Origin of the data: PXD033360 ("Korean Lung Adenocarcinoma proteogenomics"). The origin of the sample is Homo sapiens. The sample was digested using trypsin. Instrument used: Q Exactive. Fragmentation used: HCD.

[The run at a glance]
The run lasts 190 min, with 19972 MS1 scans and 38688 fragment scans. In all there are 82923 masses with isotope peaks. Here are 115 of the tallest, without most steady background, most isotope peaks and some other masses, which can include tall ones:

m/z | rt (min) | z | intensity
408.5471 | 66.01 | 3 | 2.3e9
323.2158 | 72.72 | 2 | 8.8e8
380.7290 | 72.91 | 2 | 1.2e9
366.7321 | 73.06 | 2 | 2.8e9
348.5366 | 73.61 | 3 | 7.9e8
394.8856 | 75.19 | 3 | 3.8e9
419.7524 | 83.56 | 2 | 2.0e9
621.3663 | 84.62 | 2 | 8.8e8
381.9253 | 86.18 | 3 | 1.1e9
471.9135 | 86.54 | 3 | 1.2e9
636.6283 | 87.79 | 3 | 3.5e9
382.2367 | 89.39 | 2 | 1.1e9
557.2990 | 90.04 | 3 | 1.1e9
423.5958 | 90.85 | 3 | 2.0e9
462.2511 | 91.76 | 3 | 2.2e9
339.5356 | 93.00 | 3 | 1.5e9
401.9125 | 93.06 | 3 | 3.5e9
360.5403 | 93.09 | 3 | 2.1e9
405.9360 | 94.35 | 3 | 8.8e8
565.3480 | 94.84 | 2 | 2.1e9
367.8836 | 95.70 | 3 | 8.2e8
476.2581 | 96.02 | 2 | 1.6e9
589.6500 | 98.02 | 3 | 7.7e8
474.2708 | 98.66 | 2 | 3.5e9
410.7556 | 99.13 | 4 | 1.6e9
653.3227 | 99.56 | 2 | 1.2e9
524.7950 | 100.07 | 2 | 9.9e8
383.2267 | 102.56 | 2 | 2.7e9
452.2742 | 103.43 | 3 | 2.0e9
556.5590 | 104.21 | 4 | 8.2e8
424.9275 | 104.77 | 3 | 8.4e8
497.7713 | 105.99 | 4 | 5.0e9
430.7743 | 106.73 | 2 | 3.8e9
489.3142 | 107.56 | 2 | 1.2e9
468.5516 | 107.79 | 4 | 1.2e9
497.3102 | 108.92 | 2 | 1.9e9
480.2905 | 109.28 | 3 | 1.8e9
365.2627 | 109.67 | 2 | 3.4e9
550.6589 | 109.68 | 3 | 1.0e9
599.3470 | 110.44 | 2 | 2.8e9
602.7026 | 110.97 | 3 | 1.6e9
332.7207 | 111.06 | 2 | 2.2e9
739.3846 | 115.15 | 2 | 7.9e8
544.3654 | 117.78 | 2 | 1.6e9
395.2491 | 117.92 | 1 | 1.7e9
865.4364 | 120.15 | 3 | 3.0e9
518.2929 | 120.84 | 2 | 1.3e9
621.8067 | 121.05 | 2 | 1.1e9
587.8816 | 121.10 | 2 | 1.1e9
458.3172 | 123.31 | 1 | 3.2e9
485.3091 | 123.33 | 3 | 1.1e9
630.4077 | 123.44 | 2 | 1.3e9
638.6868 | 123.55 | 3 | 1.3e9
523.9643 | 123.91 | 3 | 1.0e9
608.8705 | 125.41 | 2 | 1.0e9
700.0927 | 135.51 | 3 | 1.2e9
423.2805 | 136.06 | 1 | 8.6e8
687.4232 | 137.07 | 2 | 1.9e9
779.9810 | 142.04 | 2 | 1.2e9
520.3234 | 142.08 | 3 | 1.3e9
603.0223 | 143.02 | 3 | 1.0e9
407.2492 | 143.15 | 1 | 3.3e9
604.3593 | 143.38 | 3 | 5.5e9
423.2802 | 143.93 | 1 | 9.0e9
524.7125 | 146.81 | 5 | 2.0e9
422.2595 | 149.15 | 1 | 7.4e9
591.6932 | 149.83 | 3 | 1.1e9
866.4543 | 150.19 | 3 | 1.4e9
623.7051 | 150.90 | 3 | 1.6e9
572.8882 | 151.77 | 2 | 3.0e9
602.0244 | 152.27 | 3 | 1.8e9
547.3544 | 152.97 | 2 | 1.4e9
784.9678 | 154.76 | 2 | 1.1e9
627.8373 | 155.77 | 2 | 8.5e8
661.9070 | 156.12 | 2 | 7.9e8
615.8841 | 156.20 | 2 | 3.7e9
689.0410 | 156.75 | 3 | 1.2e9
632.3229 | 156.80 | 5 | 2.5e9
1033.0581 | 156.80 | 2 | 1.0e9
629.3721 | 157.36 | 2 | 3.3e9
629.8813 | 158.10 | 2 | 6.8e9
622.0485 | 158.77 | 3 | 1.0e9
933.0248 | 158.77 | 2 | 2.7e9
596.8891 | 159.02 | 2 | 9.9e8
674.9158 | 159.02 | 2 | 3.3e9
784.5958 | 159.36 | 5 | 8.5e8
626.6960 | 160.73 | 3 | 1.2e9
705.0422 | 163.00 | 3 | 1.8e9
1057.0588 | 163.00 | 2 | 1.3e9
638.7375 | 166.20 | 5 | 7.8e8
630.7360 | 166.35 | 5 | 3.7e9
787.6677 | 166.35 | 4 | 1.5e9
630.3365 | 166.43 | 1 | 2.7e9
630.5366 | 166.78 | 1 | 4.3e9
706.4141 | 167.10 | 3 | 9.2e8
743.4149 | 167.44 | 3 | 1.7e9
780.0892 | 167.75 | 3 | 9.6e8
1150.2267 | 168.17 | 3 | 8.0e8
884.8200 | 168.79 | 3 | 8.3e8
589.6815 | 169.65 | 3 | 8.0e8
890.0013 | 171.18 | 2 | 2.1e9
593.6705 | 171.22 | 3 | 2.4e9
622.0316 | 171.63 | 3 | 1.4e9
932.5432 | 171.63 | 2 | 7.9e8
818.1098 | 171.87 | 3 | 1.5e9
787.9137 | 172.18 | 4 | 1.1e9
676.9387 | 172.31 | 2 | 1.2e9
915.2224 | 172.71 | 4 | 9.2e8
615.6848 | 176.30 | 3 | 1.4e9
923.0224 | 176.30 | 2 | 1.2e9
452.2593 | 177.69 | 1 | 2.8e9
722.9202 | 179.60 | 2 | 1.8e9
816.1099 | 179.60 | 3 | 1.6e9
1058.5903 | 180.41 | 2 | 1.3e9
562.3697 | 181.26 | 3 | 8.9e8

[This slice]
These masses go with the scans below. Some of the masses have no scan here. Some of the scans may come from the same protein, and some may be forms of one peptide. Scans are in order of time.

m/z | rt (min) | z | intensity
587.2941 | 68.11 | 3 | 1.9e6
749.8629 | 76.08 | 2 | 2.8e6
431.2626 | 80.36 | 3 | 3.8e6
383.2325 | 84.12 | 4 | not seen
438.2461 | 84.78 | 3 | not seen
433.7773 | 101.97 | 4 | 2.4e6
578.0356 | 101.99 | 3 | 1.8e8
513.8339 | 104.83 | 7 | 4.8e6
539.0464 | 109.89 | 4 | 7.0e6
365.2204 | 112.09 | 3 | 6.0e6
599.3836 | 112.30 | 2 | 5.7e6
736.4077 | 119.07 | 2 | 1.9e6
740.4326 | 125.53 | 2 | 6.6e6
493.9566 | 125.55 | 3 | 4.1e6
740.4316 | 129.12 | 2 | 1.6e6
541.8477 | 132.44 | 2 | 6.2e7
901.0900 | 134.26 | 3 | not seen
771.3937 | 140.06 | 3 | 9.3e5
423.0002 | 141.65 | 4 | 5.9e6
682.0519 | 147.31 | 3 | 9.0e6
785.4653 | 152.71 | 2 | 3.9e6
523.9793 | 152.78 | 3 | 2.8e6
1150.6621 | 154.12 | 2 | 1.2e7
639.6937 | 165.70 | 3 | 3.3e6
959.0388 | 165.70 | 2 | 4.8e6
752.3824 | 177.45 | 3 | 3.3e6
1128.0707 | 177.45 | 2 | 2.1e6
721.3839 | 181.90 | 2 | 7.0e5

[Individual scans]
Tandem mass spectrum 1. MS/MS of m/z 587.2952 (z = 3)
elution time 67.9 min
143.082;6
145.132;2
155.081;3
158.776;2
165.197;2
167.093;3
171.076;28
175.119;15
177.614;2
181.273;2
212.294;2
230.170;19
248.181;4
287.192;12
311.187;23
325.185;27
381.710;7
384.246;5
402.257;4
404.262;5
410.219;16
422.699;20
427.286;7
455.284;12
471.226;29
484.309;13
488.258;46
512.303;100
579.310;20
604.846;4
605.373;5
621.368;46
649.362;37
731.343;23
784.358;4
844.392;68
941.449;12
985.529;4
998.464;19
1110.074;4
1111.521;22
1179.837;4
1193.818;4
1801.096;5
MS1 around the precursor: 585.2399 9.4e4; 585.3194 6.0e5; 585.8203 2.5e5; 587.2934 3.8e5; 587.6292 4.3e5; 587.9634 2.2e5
Leading candidate: (tmt)-GPAGHP(ox)GPP(ox)GADGAQGR (fairly confident, 90%)
Protein: Collagen alpha-3(V) chain (COL5A3, P25940)
Assigned peaks:
  175.119 y1
  488.258 y5
  731.343 y8
  844.392 y9
  422.699 y9 2+
  941.449 y10
  471.226 y10 2+
  998.464 y11
  1111.521 y12
  287.192 b1
  384.246 b2
  455.284 b3
  512.303 b4
  649.362 b5
  325.185 b5 2+
  381.710 b6 2+
  410.219 b7 2+
  427.286 a3
  484.309 a4
  621.368 a5
  143.082 internal P(ox)G-CO
  155.081 internal GP
  171.076 internal P(ox)G
  230.170 intact tag

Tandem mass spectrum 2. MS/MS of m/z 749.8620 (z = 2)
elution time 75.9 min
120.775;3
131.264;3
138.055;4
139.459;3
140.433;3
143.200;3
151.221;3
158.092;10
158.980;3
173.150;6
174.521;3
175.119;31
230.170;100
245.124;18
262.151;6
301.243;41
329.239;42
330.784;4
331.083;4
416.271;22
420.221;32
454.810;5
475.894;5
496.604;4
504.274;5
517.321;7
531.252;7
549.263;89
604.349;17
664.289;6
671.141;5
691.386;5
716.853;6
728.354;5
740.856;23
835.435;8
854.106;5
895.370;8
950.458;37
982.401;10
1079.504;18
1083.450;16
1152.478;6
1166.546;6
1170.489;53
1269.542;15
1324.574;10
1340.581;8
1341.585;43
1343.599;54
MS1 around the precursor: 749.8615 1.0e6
Leading candidate: unidentified

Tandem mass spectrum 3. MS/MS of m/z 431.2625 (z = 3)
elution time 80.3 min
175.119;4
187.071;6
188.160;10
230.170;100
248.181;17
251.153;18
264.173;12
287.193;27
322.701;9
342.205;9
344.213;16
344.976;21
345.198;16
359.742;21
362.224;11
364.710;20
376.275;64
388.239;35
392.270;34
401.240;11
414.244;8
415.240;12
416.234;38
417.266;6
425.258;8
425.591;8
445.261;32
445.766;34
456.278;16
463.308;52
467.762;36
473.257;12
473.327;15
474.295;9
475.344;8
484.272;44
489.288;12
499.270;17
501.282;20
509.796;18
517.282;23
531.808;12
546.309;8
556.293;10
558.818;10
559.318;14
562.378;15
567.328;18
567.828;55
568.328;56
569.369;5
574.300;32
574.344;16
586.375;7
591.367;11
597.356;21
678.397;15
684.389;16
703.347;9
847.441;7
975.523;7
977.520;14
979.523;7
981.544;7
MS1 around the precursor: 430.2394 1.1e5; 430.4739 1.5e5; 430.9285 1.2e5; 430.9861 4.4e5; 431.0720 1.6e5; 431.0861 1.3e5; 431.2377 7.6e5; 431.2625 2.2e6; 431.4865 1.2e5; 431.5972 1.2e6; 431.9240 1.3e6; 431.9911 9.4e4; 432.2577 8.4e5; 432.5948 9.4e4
Leading candidate: (tmt)-DRLSQSK(tmt) (confident, 99%)
Protein: Eukaryotic translation initiation factor 3 subunit B (EIF3B, P55884) (or a close relative)
Assigned peaks:
  376.275 y1
  463.308 y2
  591.367 y3
  678.397 y4
  474.295 y6 2+
  345.198 b1
  251.153 b2 2+
  415.240 b5 2+
  574.344 y3-NH3
  484.272 b2-NH3
  597.356 b3-NH3
  684.389 b4-NH3
  342.205 b4-H2O 2+
  425.258 precursor-H2O 3+
  425.591 precursor-NH3 3+
  230.170 intact tag

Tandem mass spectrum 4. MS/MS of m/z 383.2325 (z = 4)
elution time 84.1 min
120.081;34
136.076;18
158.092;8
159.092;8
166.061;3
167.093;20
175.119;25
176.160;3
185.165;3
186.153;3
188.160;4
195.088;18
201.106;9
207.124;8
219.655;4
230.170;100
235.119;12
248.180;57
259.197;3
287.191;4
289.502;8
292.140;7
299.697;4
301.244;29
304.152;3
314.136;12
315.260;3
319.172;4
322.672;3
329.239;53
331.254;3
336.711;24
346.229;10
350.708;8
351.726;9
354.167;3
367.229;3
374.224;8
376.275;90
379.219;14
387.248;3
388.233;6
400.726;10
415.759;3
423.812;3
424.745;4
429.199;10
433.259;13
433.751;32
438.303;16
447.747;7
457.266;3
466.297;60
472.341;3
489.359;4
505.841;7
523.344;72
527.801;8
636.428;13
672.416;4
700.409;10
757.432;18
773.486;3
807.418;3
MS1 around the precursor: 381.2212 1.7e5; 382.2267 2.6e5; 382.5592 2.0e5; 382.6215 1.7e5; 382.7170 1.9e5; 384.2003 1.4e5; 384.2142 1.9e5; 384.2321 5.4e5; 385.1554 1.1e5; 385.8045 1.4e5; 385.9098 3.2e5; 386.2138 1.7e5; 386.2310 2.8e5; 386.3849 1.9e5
Leading candidate: (tmt)-VHPHGHIFK(tmt) (confident, 99%)
Protein: Tubulin--tyrosine ligase-like protein 12 (TTLL12, Q14166)
Assigned peaks:
  376.275 y1
  523.344 y2
  636.428 y3
  773.486 y4
  387.248 y4 2+
  415.759 y5 2+
  329.239 b1
  466.297 b2
  700.409 b4
  350.708 b4 2+
  757.432 b5
  379.219 b5 2+
  447.747 b6 2+
  301.244 a1
  438.303 a2
  672.416 a4
  167.093 internal HG-CO
  195.088 internal HG
  207.124 internal HP-CO
  235.119 internal HP
  292.140 internal PHG
  429.199 internal HPHG
  120.081 imm F
  230.170 intact tag

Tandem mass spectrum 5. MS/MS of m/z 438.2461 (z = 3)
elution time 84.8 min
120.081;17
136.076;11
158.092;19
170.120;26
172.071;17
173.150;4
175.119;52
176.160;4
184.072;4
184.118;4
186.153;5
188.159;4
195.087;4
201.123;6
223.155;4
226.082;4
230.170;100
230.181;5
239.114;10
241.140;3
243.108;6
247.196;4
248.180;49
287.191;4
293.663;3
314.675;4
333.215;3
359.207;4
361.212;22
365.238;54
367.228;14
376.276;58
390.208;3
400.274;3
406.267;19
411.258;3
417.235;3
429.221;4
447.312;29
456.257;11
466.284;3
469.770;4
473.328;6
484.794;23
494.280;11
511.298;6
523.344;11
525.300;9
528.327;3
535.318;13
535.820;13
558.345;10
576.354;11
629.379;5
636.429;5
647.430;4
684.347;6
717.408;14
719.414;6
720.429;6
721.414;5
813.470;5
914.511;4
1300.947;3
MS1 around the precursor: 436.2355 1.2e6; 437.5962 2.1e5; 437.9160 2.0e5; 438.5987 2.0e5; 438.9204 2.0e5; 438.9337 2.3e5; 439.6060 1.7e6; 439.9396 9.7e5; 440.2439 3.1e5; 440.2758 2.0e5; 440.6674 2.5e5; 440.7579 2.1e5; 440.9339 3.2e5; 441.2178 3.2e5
Leading candidate: no reliable match

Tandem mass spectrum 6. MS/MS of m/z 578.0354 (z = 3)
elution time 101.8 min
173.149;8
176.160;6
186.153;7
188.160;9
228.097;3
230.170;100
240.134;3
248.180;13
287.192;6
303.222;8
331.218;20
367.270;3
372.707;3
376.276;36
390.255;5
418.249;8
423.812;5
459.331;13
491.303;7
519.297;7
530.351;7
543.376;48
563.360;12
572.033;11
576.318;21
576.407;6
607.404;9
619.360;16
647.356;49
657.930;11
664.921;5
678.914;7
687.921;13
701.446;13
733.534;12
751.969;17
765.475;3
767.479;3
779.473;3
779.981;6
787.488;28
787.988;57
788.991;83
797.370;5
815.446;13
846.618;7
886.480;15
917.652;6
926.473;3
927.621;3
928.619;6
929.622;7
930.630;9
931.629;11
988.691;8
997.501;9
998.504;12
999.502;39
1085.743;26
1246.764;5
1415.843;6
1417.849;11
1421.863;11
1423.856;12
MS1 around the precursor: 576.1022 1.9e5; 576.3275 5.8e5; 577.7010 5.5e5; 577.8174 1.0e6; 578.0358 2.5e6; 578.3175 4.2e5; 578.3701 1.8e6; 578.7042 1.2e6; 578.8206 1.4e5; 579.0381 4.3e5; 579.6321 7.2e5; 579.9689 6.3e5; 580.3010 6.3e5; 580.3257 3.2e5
Leading candidate: (tmt)-TSTGAPAAIK(tmt)K(tmt) (confident, 99%)
Protein: Macrophage-capping protein (CAPG, P40121)
Assigned peaks:
  376.276 y1
  733.534 y2
  367.270 y2 2+
  846.618 y3
  423.812 y3 2+
  917.652 y4
  459.331 y4 2+
  988.691 y5
  1085.743 y6
  543.376 y6 2+
  607.404 y8 2+
  657.930 y9 2+
  701.446 y10 2+
  331.218 b1
  418.249 b2
  519.297 b3
  576.318 b4
  647.356 b5
  815.446 b7
  886.480 b8
  678.914 b10 2+
  303.222 a1
  390.255 a2
  491.303 a3
  619.360 a5
  572.033 precursor-H2O 3+
  240.134 internal APA
  230.170 intact tag

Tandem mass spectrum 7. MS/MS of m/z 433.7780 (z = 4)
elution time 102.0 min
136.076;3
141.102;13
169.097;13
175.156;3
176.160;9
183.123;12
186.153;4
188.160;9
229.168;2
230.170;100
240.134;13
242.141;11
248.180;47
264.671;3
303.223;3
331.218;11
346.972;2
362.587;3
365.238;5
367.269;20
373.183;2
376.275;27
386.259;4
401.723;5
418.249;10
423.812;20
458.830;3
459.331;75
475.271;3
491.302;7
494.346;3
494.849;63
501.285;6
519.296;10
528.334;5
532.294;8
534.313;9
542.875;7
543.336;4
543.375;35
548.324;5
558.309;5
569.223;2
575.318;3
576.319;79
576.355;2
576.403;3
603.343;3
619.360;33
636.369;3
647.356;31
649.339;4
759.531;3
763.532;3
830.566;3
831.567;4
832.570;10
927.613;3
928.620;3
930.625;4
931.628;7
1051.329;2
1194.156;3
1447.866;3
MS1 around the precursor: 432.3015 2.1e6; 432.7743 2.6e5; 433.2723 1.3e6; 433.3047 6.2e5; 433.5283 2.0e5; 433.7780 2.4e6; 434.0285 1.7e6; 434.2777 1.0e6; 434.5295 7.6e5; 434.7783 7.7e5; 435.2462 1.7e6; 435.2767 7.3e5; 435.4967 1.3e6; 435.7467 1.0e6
The same neutral mass as scan 6, in a different charge state and at about the same time. The peaks in common include scan 6's b3, b4, b5, y1, y2 2+, y3 2+, y4 2+ and y6 2+.
Leading candidate: (tmt)-TSTGAPAAIK(tmt)K(tmt) (confident, 99%)
Protein: Macrophage-capping protein (CAPG, P40121)
Assigned peaks:
  376.275 y1
  367.269 y2 2+
  423.812 y3 2+
  459.331 y4 2+
  494.849 y5 2+
  543.375 y6 2+
  362.587 y6 3+
  331.218 b1
  418.249 b2
  519.296 b3
  576.319 b4
  647.356 b5
  501.285 b3-H2O
  558.309 b4-H2O
  303.223 a1
  491.302 a3
  548.324 a4
  619.360 a5
  141.102 internal AP-CO
  169.097 internal AP
  240.134 internal APA
  230.170 intact tag

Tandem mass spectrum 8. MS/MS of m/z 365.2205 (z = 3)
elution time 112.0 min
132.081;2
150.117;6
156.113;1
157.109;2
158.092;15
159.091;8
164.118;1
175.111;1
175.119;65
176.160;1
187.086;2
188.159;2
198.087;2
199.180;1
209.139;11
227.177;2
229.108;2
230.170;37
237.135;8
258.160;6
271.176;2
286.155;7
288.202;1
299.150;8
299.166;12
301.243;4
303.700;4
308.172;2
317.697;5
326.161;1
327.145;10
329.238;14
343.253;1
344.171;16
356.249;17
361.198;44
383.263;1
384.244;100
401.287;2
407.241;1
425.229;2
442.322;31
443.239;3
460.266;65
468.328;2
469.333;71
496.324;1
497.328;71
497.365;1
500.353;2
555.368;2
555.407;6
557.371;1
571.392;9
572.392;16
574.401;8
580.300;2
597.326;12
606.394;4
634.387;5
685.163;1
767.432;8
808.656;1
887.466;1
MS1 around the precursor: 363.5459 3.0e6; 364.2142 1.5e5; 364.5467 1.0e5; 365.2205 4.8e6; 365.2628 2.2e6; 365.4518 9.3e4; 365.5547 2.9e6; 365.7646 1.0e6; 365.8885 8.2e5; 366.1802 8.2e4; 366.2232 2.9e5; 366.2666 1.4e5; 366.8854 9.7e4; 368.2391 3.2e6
Leading candidate: (tmt)-PGLHVWR (confident, 99%)
Protein: Macrophage-capping protein (CAPG, P40121)
Assigned peaks:
  175.119 y1
  361.198 y2
  460.266 y3
  597.326 y4
  299.166 y4 2+
  767.432 y6
  384.244 b2
  497.328 b3
  634.387 b4
  317.697 b4 2+
  157.109 y1-H2O
  158.092 y1-NH3
  344.171 y2-NH3
  443.239 y3-NH3
  580.300 y4-NH3
  356.249 a2
  469.333 a3
  606.394 a4
  209.139 internal HV-CO
  237.135 internal HV
  258.160 internal VW-CO
  286.155 internal VW
  308.172 internal GLH
  407.241 internal GLHV
  159.091 imm W
  230.170 intact tag

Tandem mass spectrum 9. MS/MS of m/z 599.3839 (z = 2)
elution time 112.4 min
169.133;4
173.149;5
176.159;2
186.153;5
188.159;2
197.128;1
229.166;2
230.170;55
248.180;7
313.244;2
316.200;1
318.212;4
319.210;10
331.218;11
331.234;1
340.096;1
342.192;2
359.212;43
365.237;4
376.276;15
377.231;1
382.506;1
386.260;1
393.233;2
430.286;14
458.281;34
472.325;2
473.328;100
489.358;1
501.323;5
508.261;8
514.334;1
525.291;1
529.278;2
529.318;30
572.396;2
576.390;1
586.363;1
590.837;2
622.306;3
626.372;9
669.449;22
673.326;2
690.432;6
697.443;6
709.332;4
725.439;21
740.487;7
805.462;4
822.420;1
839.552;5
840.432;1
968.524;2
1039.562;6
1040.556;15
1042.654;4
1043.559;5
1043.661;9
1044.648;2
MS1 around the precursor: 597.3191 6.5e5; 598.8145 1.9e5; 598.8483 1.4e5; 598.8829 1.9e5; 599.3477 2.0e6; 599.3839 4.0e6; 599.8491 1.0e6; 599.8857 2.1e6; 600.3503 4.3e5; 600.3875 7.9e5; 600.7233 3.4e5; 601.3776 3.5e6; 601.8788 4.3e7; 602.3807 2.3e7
Leading candidate: (tmt)-EVAPVPK(tmt) (confident, 99%)
Protein: Nicotinate-nucleotide pyrophosphorylase [carboxylating] (QPRT, Q15274)
Assigned peaks:
  376.276 y1
  473.328 y2
  572.396 y3
  669.449 y4
  740.487 y5
  839.552 y6
  359.212 b1
  458.281 b2
  529.318 b3
  626.372 b4
  725.439 b5
  331.218 a1
  430.286 a2
  501.323 a3
  697.443 a5
  169.133 internal PV-CO
  197.128 internal PV
  230.170 intact tag

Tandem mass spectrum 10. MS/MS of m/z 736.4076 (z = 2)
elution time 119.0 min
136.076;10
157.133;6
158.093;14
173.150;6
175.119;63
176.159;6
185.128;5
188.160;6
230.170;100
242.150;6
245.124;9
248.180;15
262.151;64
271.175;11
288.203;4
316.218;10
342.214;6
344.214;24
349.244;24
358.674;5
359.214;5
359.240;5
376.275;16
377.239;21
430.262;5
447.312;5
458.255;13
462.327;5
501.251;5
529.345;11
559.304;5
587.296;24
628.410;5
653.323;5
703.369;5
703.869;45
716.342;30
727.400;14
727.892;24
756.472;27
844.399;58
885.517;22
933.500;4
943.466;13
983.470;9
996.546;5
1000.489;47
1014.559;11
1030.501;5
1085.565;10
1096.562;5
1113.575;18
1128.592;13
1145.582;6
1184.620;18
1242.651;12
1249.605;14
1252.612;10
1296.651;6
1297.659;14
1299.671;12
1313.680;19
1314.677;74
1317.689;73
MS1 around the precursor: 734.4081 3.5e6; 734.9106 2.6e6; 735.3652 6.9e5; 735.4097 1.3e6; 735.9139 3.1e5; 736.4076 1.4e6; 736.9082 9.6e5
Leading candidate: (tmt)-NNEEQVGLAIR (confident, 99%)
Protein: Aldo-keto reductase family 1 member C1 (AKR1C1, Q04828) (or a close relative)
Assigned peaks:
  175.119 y1
  288.203 y2
  359.240 y3
  529.345 y5
  628.410 y6
  756.472 y7
  885.517 y8
  1014.559 y9
  1128.592 y10
  344.214 b1
  458.255 b2
  587.296 b3
  716.342 b4
  844.399 b5
  943.466 b6
  1000.489 b7
  1113.575 b8
  1184.620 b9
  158.093 y1-NH3
  271.175 y2-NH3
  342.214 y3-NH3
  996.546 y9-H2O
  983.470 b7-NH3
  316.218 a1
  430.262 a2
  559.304 a3
  727.400 precursor-H2O 2+
  727.892 precursor-NH3 2+
  157.133 internal LA-CO
  185.128 internal LA
  242.150 internal GLA
  230.170 intact tag

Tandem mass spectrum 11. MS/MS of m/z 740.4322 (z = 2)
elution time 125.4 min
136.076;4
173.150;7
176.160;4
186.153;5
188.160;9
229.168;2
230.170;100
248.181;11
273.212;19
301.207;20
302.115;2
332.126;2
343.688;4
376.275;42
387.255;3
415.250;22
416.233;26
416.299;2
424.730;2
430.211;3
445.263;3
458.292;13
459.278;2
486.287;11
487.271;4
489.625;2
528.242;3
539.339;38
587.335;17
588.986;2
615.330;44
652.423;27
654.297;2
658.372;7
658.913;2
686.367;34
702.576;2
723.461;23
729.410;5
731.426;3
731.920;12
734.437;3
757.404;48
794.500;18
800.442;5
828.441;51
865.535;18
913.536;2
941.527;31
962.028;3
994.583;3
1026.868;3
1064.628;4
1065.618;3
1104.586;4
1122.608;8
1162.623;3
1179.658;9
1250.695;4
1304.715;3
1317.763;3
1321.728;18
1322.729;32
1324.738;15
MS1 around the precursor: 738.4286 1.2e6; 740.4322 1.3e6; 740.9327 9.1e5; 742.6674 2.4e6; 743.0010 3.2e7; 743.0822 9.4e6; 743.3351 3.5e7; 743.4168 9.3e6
Leading candidate: (tmt)-ANAQ(deam)AAALYK(tmt) (fairly confident, 95%); or (tmt)-AN(deam)AQAAALYK(tmt) (doubtful, 5%)
Protein: Macrophage-capping protein (CAPG, P40121)
Assigned peaks for the first candidate:
  376.275 y1
  539.339 y2
  652.423 y3
  723.461 y4
  794.500 y5
  865.535 y6
  994.583 y7
  1065.618 y8
  1179.658 y9
  301.207 b1
  415.250 b2
  486.287 b3
  615.330 b4
  686.367 b5
  757.404 b6
  828.441 b7
  941.527 b8
  1104.586 b9
  1162.623 y9-NH3
  273.212 a1
  387.255 a2
  458.292 a3
  587.335 a4
  658.372 a5
  729.410 a6
  800.442 a7
  913.536 a8
  731.426 precursor-H2O 2+
  731.920 precursor-NH3 2+
  136.076 imm Y
  230.170 intact tag

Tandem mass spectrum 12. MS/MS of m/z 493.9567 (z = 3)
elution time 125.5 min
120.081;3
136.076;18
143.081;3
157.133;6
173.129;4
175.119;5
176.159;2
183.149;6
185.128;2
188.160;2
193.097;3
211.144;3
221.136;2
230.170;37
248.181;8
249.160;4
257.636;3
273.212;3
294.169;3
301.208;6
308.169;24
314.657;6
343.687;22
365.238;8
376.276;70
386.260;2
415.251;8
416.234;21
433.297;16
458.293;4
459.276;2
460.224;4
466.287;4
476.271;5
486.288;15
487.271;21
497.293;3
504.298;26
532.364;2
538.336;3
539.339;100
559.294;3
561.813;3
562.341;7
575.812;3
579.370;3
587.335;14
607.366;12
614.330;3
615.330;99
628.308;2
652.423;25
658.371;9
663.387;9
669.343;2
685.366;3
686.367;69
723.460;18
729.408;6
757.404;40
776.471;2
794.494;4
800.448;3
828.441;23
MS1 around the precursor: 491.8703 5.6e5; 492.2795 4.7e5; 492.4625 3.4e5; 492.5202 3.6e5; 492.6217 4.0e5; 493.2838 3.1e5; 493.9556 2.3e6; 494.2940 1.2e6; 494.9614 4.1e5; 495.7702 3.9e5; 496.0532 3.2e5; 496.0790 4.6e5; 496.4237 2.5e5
The same neutral mass as scan 11, at another charge and at about the same time. A modification may sit on another residue here, which would move the fragments between the two sites. Shared peaks include that scan's b5, b6, b7, y1, y2, y3, y4 and y5.
Leading candidate: (tmt)-AN(deam)AQAAALYK(tmt) (fairly confident, 85%); or (tmt)-ANAQ(deam)AAALYK(tmt) (doubtful, 10%)
Protein: Macrophage-capping protein (CAPG, P40121)
Assigned peaks for the first candidate:
  376.276 y1
  539.339 y2
  652.423 y3
  723.460 y4
  794.494 y5
  301.208 b1
  416.234 b2
  487.271 b3
  615.330 b4
  686.367 b5
  757.404 b6
  828.441 b7
  669.343 b5-NH3
  273.212 a1
  459.276 a3
  587.335 a4
  658.371 a5
  729.408 a6
  800.448 a7
  143.081 internal AA
  157.133 internal AL-CO
  185.128 internal AL
  136.076 imm Y
  230.170 intact tag

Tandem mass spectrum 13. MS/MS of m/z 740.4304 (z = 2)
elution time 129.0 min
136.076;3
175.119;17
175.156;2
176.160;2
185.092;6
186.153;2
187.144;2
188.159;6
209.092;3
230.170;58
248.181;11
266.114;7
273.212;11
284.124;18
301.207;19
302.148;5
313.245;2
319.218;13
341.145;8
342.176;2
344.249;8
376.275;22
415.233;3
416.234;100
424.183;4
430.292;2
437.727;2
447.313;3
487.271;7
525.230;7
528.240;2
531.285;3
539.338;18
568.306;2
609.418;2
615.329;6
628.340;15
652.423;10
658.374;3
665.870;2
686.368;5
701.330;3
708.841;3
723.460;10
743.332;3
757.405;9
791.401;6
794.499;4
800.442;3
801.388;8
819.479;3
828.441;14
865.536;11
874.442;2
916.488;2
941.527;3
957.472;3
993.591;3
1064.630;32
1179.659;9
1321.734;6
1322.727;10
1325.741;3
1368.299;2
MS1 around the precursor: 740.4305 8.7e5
Same neutral mass as scan 12, in a different charge state, but 4 min later. Shared peaks include that scan's b5, b6, b7, y1, y2, y3, y4 and y5.
Leading candidate: (tmt)-AN(deam)AQAAALYK(tmt) (confident, 99%)
Protein: Macrophage-capping protein (CAPG, P40121)
Assigned peaks:
  376.275 y1
  539.338 y2
  652.423 y3
  723.460 y4
  794.499 y5
  865.536 y6
  993.591 y7
  1064.630 y8
  1179.659 y9
  301.207 b1
  416.234 b2
  487.271 b3
  615.329 b4
  686.368 b5
  757.405 b6
  828.441 b7
  941.527 b8
  273.212 a1
  658.374 a5
  800.442 a7
  342.176 internal AQAA
  136.076 imm Y
  230.170 intact tag

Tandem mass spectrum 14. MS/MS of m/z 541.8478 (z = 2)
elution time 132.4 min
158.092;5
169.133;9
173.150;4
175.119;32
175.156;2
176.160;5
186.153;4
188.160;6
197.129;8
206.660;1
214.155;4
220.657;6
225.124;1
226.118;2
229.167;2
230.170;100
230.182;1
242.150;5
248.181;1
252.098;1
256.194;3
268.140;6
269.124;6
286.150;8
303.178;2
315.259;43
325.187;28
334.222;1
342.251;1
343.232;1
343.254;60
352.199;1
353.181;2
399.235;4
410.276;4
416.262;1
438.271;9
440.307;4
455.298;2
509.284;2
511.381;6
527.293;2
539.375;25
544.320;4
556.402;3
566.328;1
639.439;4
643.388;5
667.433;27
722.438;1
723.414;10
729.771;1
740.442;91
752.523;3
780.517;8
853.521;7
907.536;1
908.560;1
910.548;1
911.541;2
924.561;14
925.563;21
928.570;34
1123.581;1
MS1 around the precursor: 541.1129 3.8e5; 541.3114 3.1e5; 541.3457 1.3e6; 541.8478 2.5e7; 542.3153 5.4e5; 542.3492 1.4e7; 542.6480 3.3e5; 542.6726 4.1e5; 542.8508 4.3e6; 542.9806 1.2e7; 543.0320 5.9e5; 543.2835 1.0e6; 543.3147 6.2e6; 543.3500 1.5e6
Leading candidate: (tmt)-LPVQLQR (leaning, 80%); or (tmt)-IPVQLQR (doubtful, 15%)
Protein: Stomatin (STOM, P27105) (or a close relative)
Assigned peaks for the first candidate:
  175.119 y1
  303.178 y2
  416.262 y3
  544.320 y4
  643.388 y5
  740.442 y6
  343.254 b1
  440.307 b2
  539.375 b3
  667.433 b4
  780.517 b5
  158.092 y1-NH3
  286.150 y2-NH3
  399.235 y3-NH3
  527.293 y4-NH3
  723.414 y6-NH3
  315.259 a1
  511.381 a3
  639.439 a4
  752.523 a5
  169.133 internal PV-CO
  197.129 internal PV
  214.155 internal QL-CO
  242.150 internal QL
  325.187 internal PVQ
  438.271 internal PVQL
  566.328 internal PVQLQ
  230.170 intact tag

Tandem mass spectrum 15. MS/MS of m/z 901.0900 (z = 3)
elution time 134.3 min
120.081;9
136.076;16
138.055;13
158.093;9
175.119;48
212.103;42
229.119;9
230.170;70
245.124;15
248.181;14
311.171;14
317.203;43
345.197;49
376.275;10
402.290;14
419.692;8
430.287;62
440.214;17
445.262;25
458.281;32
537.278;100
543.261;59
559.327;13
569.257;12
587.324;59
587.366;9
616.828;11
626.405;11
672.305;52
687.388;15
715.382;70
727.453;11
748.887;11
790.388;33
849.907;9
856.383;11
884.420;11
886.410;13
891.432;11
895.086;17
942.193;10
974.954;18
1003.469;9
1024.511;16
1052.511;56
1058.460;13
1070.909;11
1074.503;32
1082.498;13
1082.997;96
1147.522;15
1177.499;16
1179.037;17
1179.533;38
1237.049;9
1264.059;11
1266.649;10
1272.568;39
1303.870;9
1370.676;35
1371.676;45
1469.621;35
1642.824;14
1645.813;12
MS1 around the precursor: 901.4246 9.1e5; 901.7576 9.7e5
Leading candidate: (tmt)-DLEQPTYRYESSSYTDQFSR (confident, 99%)
Protein: Tight junction protein 1 (TJP1, Q07157)
Assigned peaks:
  175.119 y1
  537.278 y4
  1469.621 y12
  1179.037 y19 2+
  345.197 b1
  458.281 b2
  587.324 b3
  715.382 b4
  616.828 b8 2+
  849.907 b12 2+
  974.954 b14 2+
  1082.997 b16 2+
  158.093 y1-NH3
  245.124 y2-NH3
  884.420 b13-H2O 2+
  317.203 a1
  430.287 a2
  559.327 a3
  687.388 a4
  895.086 precursor-H2O 3+
  120.081 imm F
  136.076 imm Y
  230.170 intact tag
  1179.533 y19 2+ isotope

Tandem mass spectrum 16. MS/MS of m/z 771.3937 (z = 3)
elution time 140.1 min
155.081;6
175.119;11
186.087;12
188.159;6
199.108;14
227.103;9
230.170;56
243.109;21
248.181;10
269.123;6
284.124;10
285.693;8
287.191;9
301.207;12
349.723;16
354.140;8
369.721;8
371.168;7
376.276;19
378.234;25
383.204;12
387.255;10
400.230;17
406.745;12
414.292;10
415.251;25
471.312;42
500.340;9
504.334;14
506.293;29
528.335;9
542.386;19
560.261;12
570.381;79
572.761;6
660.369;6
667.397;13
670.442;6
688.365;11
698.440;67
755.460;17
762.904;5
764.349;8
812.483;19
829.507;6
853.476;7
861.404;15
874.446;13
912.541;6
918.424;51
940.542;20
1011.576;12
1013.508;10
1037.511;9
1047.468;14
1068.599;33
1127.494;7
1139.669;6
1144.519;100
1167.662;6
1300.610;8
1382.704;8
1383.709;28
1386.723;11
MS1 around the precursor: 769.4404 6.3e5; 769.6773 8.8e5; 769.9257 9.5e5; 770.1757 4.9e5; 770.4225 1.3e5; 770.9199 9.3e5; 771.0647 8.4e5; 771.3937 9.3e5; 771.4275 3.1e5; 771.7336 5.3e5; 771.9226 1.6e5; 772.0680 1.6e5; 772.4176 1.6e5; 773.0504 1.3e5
Leading candidate: (tmt)-ALGVQGGQAGVPEGPGFC(cam)PQR picked at isotope +1 (fairly confident, 90%)
Protein: Collagen alpha-3(V) chain (COL5A3, P25940)
Assigned peaks:
  175.119 y1
  400.230 y3
  560.261 y4
  764.349 y6
  861.404 y7
  918.424 y8
  1047.468 y9
  1144.519 y10
  572.761 y10 2+
  1300.610 y12
  301.207 b1
  414.292 b2
  471.312 b3
  570.381 b4
  698.440 b5
  755.460 b6
  812.483 b7
  940.542 b8
  1011.576 b9
  1068.599 b10
  1167.662 b11
  383.204 y3-NH3
  1127.494 y10-NH3
  542.386 a4
  670.442 a5
  912.541 a8
  1139.669 a11
  155.081 internal GP
  186.087 internal QG
  199.108 internal PE-CO
  227.103 internal PE
  243.109 internal QGG
  284.124 internal PEG
  371.168 internal QGGQ
  230.170 intact tag

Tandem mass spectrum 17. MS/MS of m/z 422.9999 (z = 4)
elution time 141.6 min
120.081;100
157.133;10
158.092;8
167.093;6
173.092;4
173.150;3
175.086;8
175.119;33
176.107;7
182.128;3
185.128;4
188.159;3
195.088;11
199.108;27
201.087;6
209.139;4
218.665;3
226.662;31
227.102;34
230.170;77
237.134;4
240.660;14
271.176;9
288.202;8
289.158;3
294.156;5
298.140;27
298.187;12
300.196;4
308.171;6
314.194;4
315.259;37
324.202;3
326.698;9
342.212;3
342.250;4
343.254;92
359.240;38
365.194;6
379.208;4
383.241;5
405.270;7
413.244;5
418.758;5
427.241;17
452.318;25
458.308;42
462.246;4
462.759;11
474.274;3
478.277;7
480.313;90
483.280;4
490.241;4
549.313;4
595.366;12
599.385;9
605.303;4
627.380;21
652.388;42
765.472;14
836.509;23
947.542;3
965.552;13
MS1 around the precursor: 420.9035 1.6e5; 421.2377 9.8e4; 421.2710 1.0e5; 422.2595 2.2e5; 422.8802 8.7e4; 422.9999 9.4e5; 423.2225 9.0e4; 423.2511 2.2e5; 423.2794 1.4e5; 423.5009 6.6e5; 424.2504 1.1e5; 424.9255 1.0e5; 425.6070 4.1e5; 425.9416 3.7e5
Leading candidate: (tmt)-IHFPEALGHVALR (confident, 99%)
Protein: Membrane-associated phosphatidylinositol transfer protein 1 (PITPNM1, O00562)
Assigned peaks:
  175.119 y1
  288.202 y2
  359.240 y3
  458.308 y4
  595.366 y5
  298.187 y5 2+
  652.388 y6
  326.698 y6 2+
  765.472 y7
  383.241 y7 2+
  836.509 y8
  418.758 y8 2+
  965.552 y9
  483.280 y9 2+
  343.254 b1
  480.313 b2
  240.660 b2 2+
  627.380 b3
  314.194 b3 2+
  427.241 b5 2+
  462.759 b6 2+
  158.092 y1-NH3
  271.176 y2-NH3
  342.212 y3-NH3
  947.542 y9-H2O
  474.274 y9-H2O 2+
  315.259 a1
  452.318 a2
  599.385 a3
  157.133 internal AL-CO
  167.093 internal GH-CO
  173.092 internal EA-CO
  185.128 internal AL
  195.088 internal GH
  199.108 internal PE-CO
  201.087 internal EA
  209.139 internal HV-CO
  227.102 internal PE
  237.134 internal HV
  294.156 internal GHV
  298.140 internal PEA
  308.171 internal LGH
  365.194 internal GHVA
  379.208 internal ALGH
  605.303 internal PEALGH
  120.081 imm F
  230.170 intact tag

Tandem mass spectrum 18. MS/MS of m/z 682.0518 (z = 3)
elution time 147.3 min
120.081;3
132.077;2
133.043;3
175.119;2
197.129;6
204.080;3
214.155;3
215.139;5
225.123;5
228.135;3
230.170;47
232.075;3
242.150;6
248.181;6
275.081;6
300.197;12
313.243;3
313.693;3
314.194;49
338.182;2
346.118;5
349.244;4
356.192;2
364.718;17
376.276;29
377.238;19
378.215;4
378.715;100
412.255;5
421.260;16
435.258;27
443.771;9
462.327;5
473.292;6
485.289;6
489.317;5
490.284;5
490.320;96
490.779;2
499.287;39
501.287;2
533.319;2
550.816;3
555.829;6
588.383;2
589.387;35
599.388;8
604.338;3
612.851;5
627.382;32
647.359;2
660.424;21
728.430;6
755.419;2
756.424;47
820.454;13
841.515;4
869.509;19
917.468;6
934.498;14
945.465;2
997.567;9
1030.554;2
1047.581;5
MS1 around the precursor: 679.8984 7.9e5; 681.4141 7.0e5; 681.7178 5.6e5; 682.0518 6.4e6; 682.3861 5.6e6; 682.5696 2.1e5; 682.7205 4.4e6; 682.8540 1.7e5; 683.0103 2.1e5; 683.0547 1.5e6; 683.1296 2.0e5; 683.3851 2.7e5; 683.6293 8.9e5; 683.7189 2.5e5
Leading candidate: (tmt)-FLHEIQLNC(cam)AVNK(tmt) (confident, 99%)
Protein: Rho GTPase-activating protein 25 (ARHGAP25, P42331)
Assigned peaks:
  376.276 y1
  589.387 y3
  660.424 y4
  820.454 y5
  934.498 y6
  1047.581 y7
  377.238 b1
  490.320 b2
  627.382 b3
  314.194 b3 2+
  756.424 b4
  378.715 b4 2+
  869.509 b5
  435.258 b5 2+
  997.567 b6
  499.287 b6 2+
  555.829 b7 2+
  612.851 b8 2+
  473.292 y2-NH3
  917.468 y6-NH3
  1030.554 y7-NH3
  490.284 b6-H2O 2+
  604.338 b8-NH3 2+
  349.244 a1
  462.327 a2
  599.388 a3
  728.430 a4
  841.515 a5
  204.080 internal C(cam)A-CO
  214.155 internal IQ-CO
  228.135 internal LN
  232.075 internal C(cam)A
  242.150 internal IQ
  275.081 internal NC(cam)
  346.118 internal NC(cam)A
  356.192 internal QLN
  120.081 imm F
  133.043 imm C(cam)
  230.170 intact tag

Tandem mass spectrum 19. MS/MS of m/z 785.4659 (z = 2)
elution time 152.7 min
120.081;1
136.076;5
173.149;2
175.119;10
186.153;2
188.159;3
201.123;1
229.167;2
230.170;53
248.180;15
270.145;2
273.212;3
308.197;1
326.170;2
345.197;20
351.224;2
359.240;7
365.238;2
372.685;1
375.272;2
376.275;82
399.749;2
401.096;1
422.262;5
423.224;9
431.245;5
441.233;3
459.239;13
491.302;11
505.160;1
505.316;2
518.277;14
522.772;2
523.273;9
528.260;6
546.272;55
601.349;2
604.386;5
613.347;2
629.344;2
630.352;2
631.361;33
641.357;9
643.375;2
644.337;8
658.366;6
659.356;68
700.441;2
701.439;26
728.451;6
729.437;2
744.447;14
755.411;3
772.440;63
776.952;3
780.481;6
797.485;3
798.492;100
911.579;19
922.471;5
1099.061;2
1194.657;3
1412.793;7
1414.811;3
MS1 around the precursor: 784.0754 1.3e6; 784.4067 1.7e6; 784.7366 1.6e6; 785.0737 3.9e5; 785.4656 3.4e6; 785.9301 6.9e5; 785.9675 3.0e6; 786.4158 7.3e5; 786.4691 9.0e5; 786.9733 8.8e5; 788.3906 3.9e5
Leading candidate: (tmt)-DNSILPPLDK(tmt) (confident, 99%)
Protein: Tight junction protein 1 (TJP1, Q07157)
Assigned peaks:
  376.275 y1
  491.302 y2
  604.386 y3
  701.439 y4
  798.492 y5
  399.749 y5 2+
  911.579 y6
  345.197 b1
  459.239 b2
  546.272 b3
  659.356 b4
  772.440 b5
  1194.657 b9
  780.481 y5-H2O
  441.233 b2-H2O
  528.260 b3-H2O
  755.411 b5-NH3
  431.245 a2
  518.277 a3
  631.361 a4
  744.447 a5
  776.952 precursor-NH3 2+
  201.123 internal SI
  308.197 internal LPP
  326.170 internal PLD
  423.224 internal PPLD
  230.170 intact tag

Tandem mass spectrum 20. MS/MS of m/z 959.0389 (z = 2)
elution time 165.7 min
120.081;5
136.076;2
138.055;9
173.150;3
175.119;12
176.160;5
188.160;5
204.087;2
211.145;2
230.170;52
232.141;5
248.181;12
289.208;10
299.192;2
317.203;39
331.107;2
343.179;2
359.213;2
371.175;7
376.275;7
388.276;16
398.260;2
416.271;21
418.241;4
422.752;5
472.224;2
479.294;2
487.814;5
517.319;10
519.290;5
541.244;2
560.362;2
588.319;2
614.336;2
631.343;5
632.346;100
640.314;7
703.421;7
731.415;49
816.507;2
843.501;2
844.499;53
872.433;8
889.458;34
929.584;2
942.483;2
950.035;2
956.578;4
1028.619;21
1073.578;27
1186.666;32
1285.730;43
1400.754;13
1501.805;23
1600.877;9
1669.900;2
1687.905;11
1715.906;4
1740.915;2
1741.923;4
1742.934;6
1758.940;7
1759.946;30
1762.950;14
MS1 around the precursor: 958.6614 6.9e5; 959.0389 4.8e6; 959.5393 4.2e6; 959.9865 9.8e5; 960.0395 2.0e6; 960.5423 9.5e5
Leading candidate: (tmt)-SVTDVIIAPLC(cam)TSVGR (confident, 99%)
Protein: Caveolin-2 (CAV2, P51636)
Assigned peaks:
  175.119 y1
  232.141 y2
  418.241 y4
  519.290 y5
  889.458 y8
  1073.578 y10
  1186.666 y11
  1285.730 y12
  1400.754 y13
  1501.805 y14
  1600.877 y15
  317.203 b1
  416.271 b2
  517.319 b3
  632.346 b4
  731.415 b5
  844.499 b6
  1028.619 b8
  872.433 y8-NH3
  942.483 y9-H2O
  398.260 b2-H2O
  614.336 b4-H2O
  289.208 a1
  388.276 a2
  703.421 a5
  816.507 a6
  950.035 precursor-H2O 2+
  211.145 internal PL
  371.175 internal PLC(cam)
  472.224 internal PLC(cam)T
  230.170 intact tag

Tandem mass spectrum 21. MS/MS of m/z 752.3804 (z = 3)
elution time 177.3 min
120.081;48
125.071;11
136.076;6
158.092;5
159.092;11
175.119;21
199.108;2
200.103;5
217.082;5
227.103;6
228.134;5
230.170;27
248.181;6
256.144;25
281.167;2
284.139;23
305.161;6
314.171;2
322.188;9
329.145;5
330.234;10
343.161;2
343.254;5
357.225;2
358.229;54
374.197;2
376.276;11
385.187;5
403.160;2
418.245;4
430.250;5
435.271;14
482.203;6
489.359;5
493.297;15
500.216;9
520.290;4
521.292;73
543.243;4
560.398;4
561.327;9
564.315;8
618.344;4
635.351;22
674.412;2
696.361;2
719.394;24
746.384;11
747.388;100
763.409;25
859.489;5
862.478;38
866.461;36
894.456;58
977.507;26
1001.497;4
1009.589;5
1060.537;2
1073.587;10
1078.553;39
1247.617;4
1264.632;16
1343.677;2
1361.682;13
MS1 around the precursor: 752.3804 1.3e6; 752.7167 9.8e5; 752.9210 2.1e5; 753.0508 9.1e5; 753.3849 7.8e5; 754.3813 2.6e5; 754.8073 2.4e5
Leading candidate: (tmt)-QYPEFPWTDVQAEIFR (confident, 99%)
Protein: Tubulin--tyrosine ligase-like protein 12 (TTLL12, Q14166)
Assigned peaks:
  175.119 y1
  322.188 y2
  435.271 y3
  564.315 y4
  635.351 y5
  763.409 y6
  862.478 y7
  977.507 y8
  1078.553 y9
  1264.632 y10
  1361.682 y11
  358.229 b1
  521.292 b2
  618.344 b3
  747.388 b4
  894.456 b5
  158.092 y1-NH3
  305.161 y2-NH3
  418.245 y3-NH3
  1060.537 y9-H2O
  1343.677 y11-H2O
  330.234 a1
  493.297 a2
  719.394 a4
  866.461 a5
  746.384 precursor-H2O 3+
  199.108 internal PE-CO
  200.103 internal QA
  217.082 internal TD
  227.103 internal PE
  228.134 internal VQ
  256.144 internal PW-CO
  284.139 internal PW
  314.171 internal AEI
  329.145 internal QAE
  343.161 internal DVQ
  385.187 internal PWT
  403.160 internal WTD
  500.216 internal PWTD
  120.081 imm F
  136.076 imm Y
  159.092 imm W
  230.170 intact tag

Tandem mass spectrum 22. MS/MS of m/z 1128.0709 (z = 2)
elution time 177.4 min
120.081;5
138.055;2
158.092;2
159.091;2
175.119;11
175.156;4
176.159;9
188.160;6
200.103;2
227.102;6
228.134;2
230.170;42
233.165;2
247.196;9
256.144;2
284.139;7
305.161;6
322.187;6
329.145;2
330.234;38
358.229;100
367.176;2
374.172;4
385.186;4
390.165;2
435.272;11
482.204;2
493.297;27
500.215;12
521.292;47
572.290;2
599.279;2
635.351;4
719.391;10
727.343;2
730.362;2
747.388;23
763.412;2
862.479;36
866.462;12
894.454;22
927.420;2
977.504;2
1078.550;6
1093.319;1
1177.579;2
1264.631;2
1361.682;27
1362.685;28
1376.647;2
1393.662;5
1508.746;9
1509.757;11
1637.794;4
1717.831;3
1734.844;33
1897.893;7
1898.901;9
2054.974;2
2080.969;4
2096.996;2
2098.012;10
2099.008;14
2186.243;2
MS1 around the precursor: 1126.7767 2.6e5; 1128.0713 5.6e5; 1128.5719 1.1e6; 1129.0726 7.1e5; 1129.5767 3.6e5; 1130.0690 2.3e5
Same neutral mass as scan 21, at another charge and at about the same time. The peaks in common include that scan's y3, y5, y6, y7, y8, y9, y10 and y11.
Leading candidate: (tmt)-QYPEFPWTDVQAEIFR (confident, 99%)
Protein: Tubulin--tyrosine ligase-like protein 12 (TTLL12, Q14166)
Assigned peaks:
  175.119 y1
  322.187 y2
  435.272 y3
  635.351 y5
  763.412 y6
  862.479 y7
  977.504 y8
  1078.550 y9
  1264.631 y10
  1361.682 y11
  1508.746 y12
  1637.794 y13
  1734.844 y14
  358.229 b1
  521.292 b2
  747.388 b4
  894.454 b5
  1177.579 b7
  1393.662 b9
  158.092 y1-NH3
  305.161 y2-NH3
  1717.831 y14-NH3
  730.362 b4-NH3
  1376.647 b9-NH3
  330.234 a1
  493.297 a2
  719.391 a4
  866.462 a5
  200.103 internal QA
  227.102 internal PE
  228.134 internal VQ
  256.144 internal PW-CO
  284.139 internal PW
  329.145 internal QAE
  367.176 internal PWT-H2O
  374.172 internal PEF
  385.186 internal PWT
  390.165 internal YPE
  500.215 internal PWTD
  599.279 internal PWTDV
  727.343 internal PWTDVQ
  120.081 imm F
  159.091 imm W
  230.170 intact tag
  1362.685 y11 isotope
  1509.757 y12 isotope

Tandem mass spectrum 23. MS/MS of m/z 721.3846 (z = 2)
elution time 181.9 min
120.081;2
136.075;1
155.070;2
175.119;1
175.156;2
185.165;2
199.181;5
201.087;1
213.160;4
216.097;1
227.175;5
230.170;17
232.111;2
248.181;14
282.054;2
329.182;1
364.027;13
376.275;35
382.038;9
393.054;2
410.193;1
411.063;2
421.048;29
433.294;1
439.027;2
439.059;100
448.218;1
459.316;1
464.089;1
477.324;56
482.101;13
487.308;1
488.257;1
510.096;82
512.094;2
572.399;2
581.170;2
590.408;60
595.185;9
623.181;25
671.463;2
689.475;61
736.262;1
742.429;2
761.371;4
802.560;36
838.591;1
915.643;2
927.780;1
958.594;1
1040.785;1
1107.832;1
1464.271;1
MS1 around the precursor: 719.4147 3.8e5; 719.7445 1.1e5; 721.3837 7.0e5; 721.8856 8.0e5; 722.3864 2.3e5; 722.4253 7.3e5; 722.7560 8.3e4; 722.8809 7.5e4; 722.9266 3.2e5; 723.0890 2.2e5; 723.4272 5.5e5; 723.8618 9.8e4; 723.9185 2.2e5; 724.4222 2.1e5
Leading candidate: none found

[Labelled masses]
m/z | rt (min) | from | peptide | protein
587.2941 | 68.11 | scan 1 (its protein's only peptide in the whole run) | (tmt)-GPAGHP(ox)GPP(ox)GADGAQGR | COL5A3 (rests on one peptide)
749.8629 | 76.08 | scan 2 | unlabelled | -
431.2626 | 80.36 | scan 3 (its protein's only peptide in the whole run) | (tmt)-DRLSQSK(tmt) | EIF3B (or a close relative) (rests on one peptide)
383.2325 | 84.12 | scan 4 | (tmt)-VHPHGHIFK(tmt) | TTLL12
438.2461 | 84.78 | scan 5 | unlabelled | -
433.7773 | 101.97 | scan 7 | (tmt)-TSTGAPAAIK(tmt)K(tmt) | CAPG
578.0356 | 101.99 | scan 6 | (tmt)-TSTGAPAAIK(tmt)K(tmt) | CAPG
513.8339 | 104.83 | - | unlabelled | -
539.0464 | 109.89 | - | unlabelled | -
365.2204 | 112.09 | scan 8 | (tmt)-PGLHVWR | CAPG
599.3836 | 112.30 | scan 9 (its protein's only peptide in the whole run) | (tmt)-EVAPVPK(tmt) | QPRT (rests on one peptide)
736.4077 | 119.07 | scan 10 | (tmt)-NNEEQVGLAIR | AKR1C1 (or a close relative)
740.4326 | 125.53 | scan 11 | (tmt)-ANAQ(deam)AAALYK(tmt) (site uncertain) | CAPG
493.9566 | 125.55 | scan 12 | (tmt)-AN(deam)AQAAALYK(tmt) (site uncertain) | CAPG
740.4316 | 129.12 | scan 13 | (tmt)-AN(deam)AQAAALYK(tmt) | CAPG
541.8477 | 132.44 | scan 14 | (tmt)-LPVQLQR (I or L uncertain) | STOM (or a close relative)
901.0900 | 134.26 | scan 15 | (tmt)-DLEQPTYRYESSSYTDQFSR | TJP1
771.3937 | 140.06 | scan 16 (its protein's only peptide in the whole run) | (tmt)-ALGVQGGQAGVPEGPGFC(cam)PQR picked at isotope +1 | COL5A3 (rests on one peptide)
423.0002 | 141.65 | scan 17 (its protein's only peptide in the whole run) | (tmt)-IHFPEALGHVALR | PITPNM1 (rests on one peptide)
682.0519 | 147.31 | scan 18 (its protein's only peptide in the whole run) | (tmt)-FLHEIQLNC(cam)AVNK(tmt) | ARHGAP25 (rests on one peptide)
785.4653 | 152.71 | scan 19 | (tmt)-DNSILPPLDK(tmt) | TJP1
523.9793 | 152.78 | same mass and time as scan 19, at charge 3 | (tmt)-DNSILPPLDK(tmt) | TJP1
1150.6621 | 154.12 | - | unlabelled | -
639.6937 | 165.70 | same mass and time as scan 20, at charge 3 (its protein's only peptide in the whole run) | (tmt)-SVTDVIIAPLC(cam)TSVGR | CAV2 (rests on one peptide)
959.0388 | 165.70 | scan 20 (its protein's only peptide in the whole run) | (tmt)-SVTDVIIAPLC(cam)TSVGR | CAV2 (rests on one peptide)
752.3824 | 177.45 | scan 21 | (tmt)-QYPEFPWTDVQAEIFR | TTLL12
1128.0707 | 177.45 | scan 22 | (tmt)-QYPEFPWTDVQAEIFR | TTLL12
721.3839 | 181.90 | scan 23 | unlabelled | -

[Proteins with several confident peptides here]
- Scans 1 and 16: 2 peptides of Collagen alpha-3(V) chain (COL5A3, P25940). These scans cover residues 37-57 and 1106-1122 of its 1745 residues.
- Scans 4, 21 and 22: 2 peptides of Tubulin--tyrosine ligase-like protein 12 (TTLL12, Q14166). These scans cover residues 298-306 and 538-553 of its 644 residues.
- Scans 6, 7, 8, 11, 12 and 13: 3 peptides of Macrophage-capping protein (CAPG, P40121). These scans cover residues 19-25, 128-138 and 244-253 of its 348 residues.
- Scans 15 and 19: 2 peptides of Tight junction protein 1 (TJP1, Q07157). These scans cover residues 1053-1072 and 1678-1687 of its 1748 residues.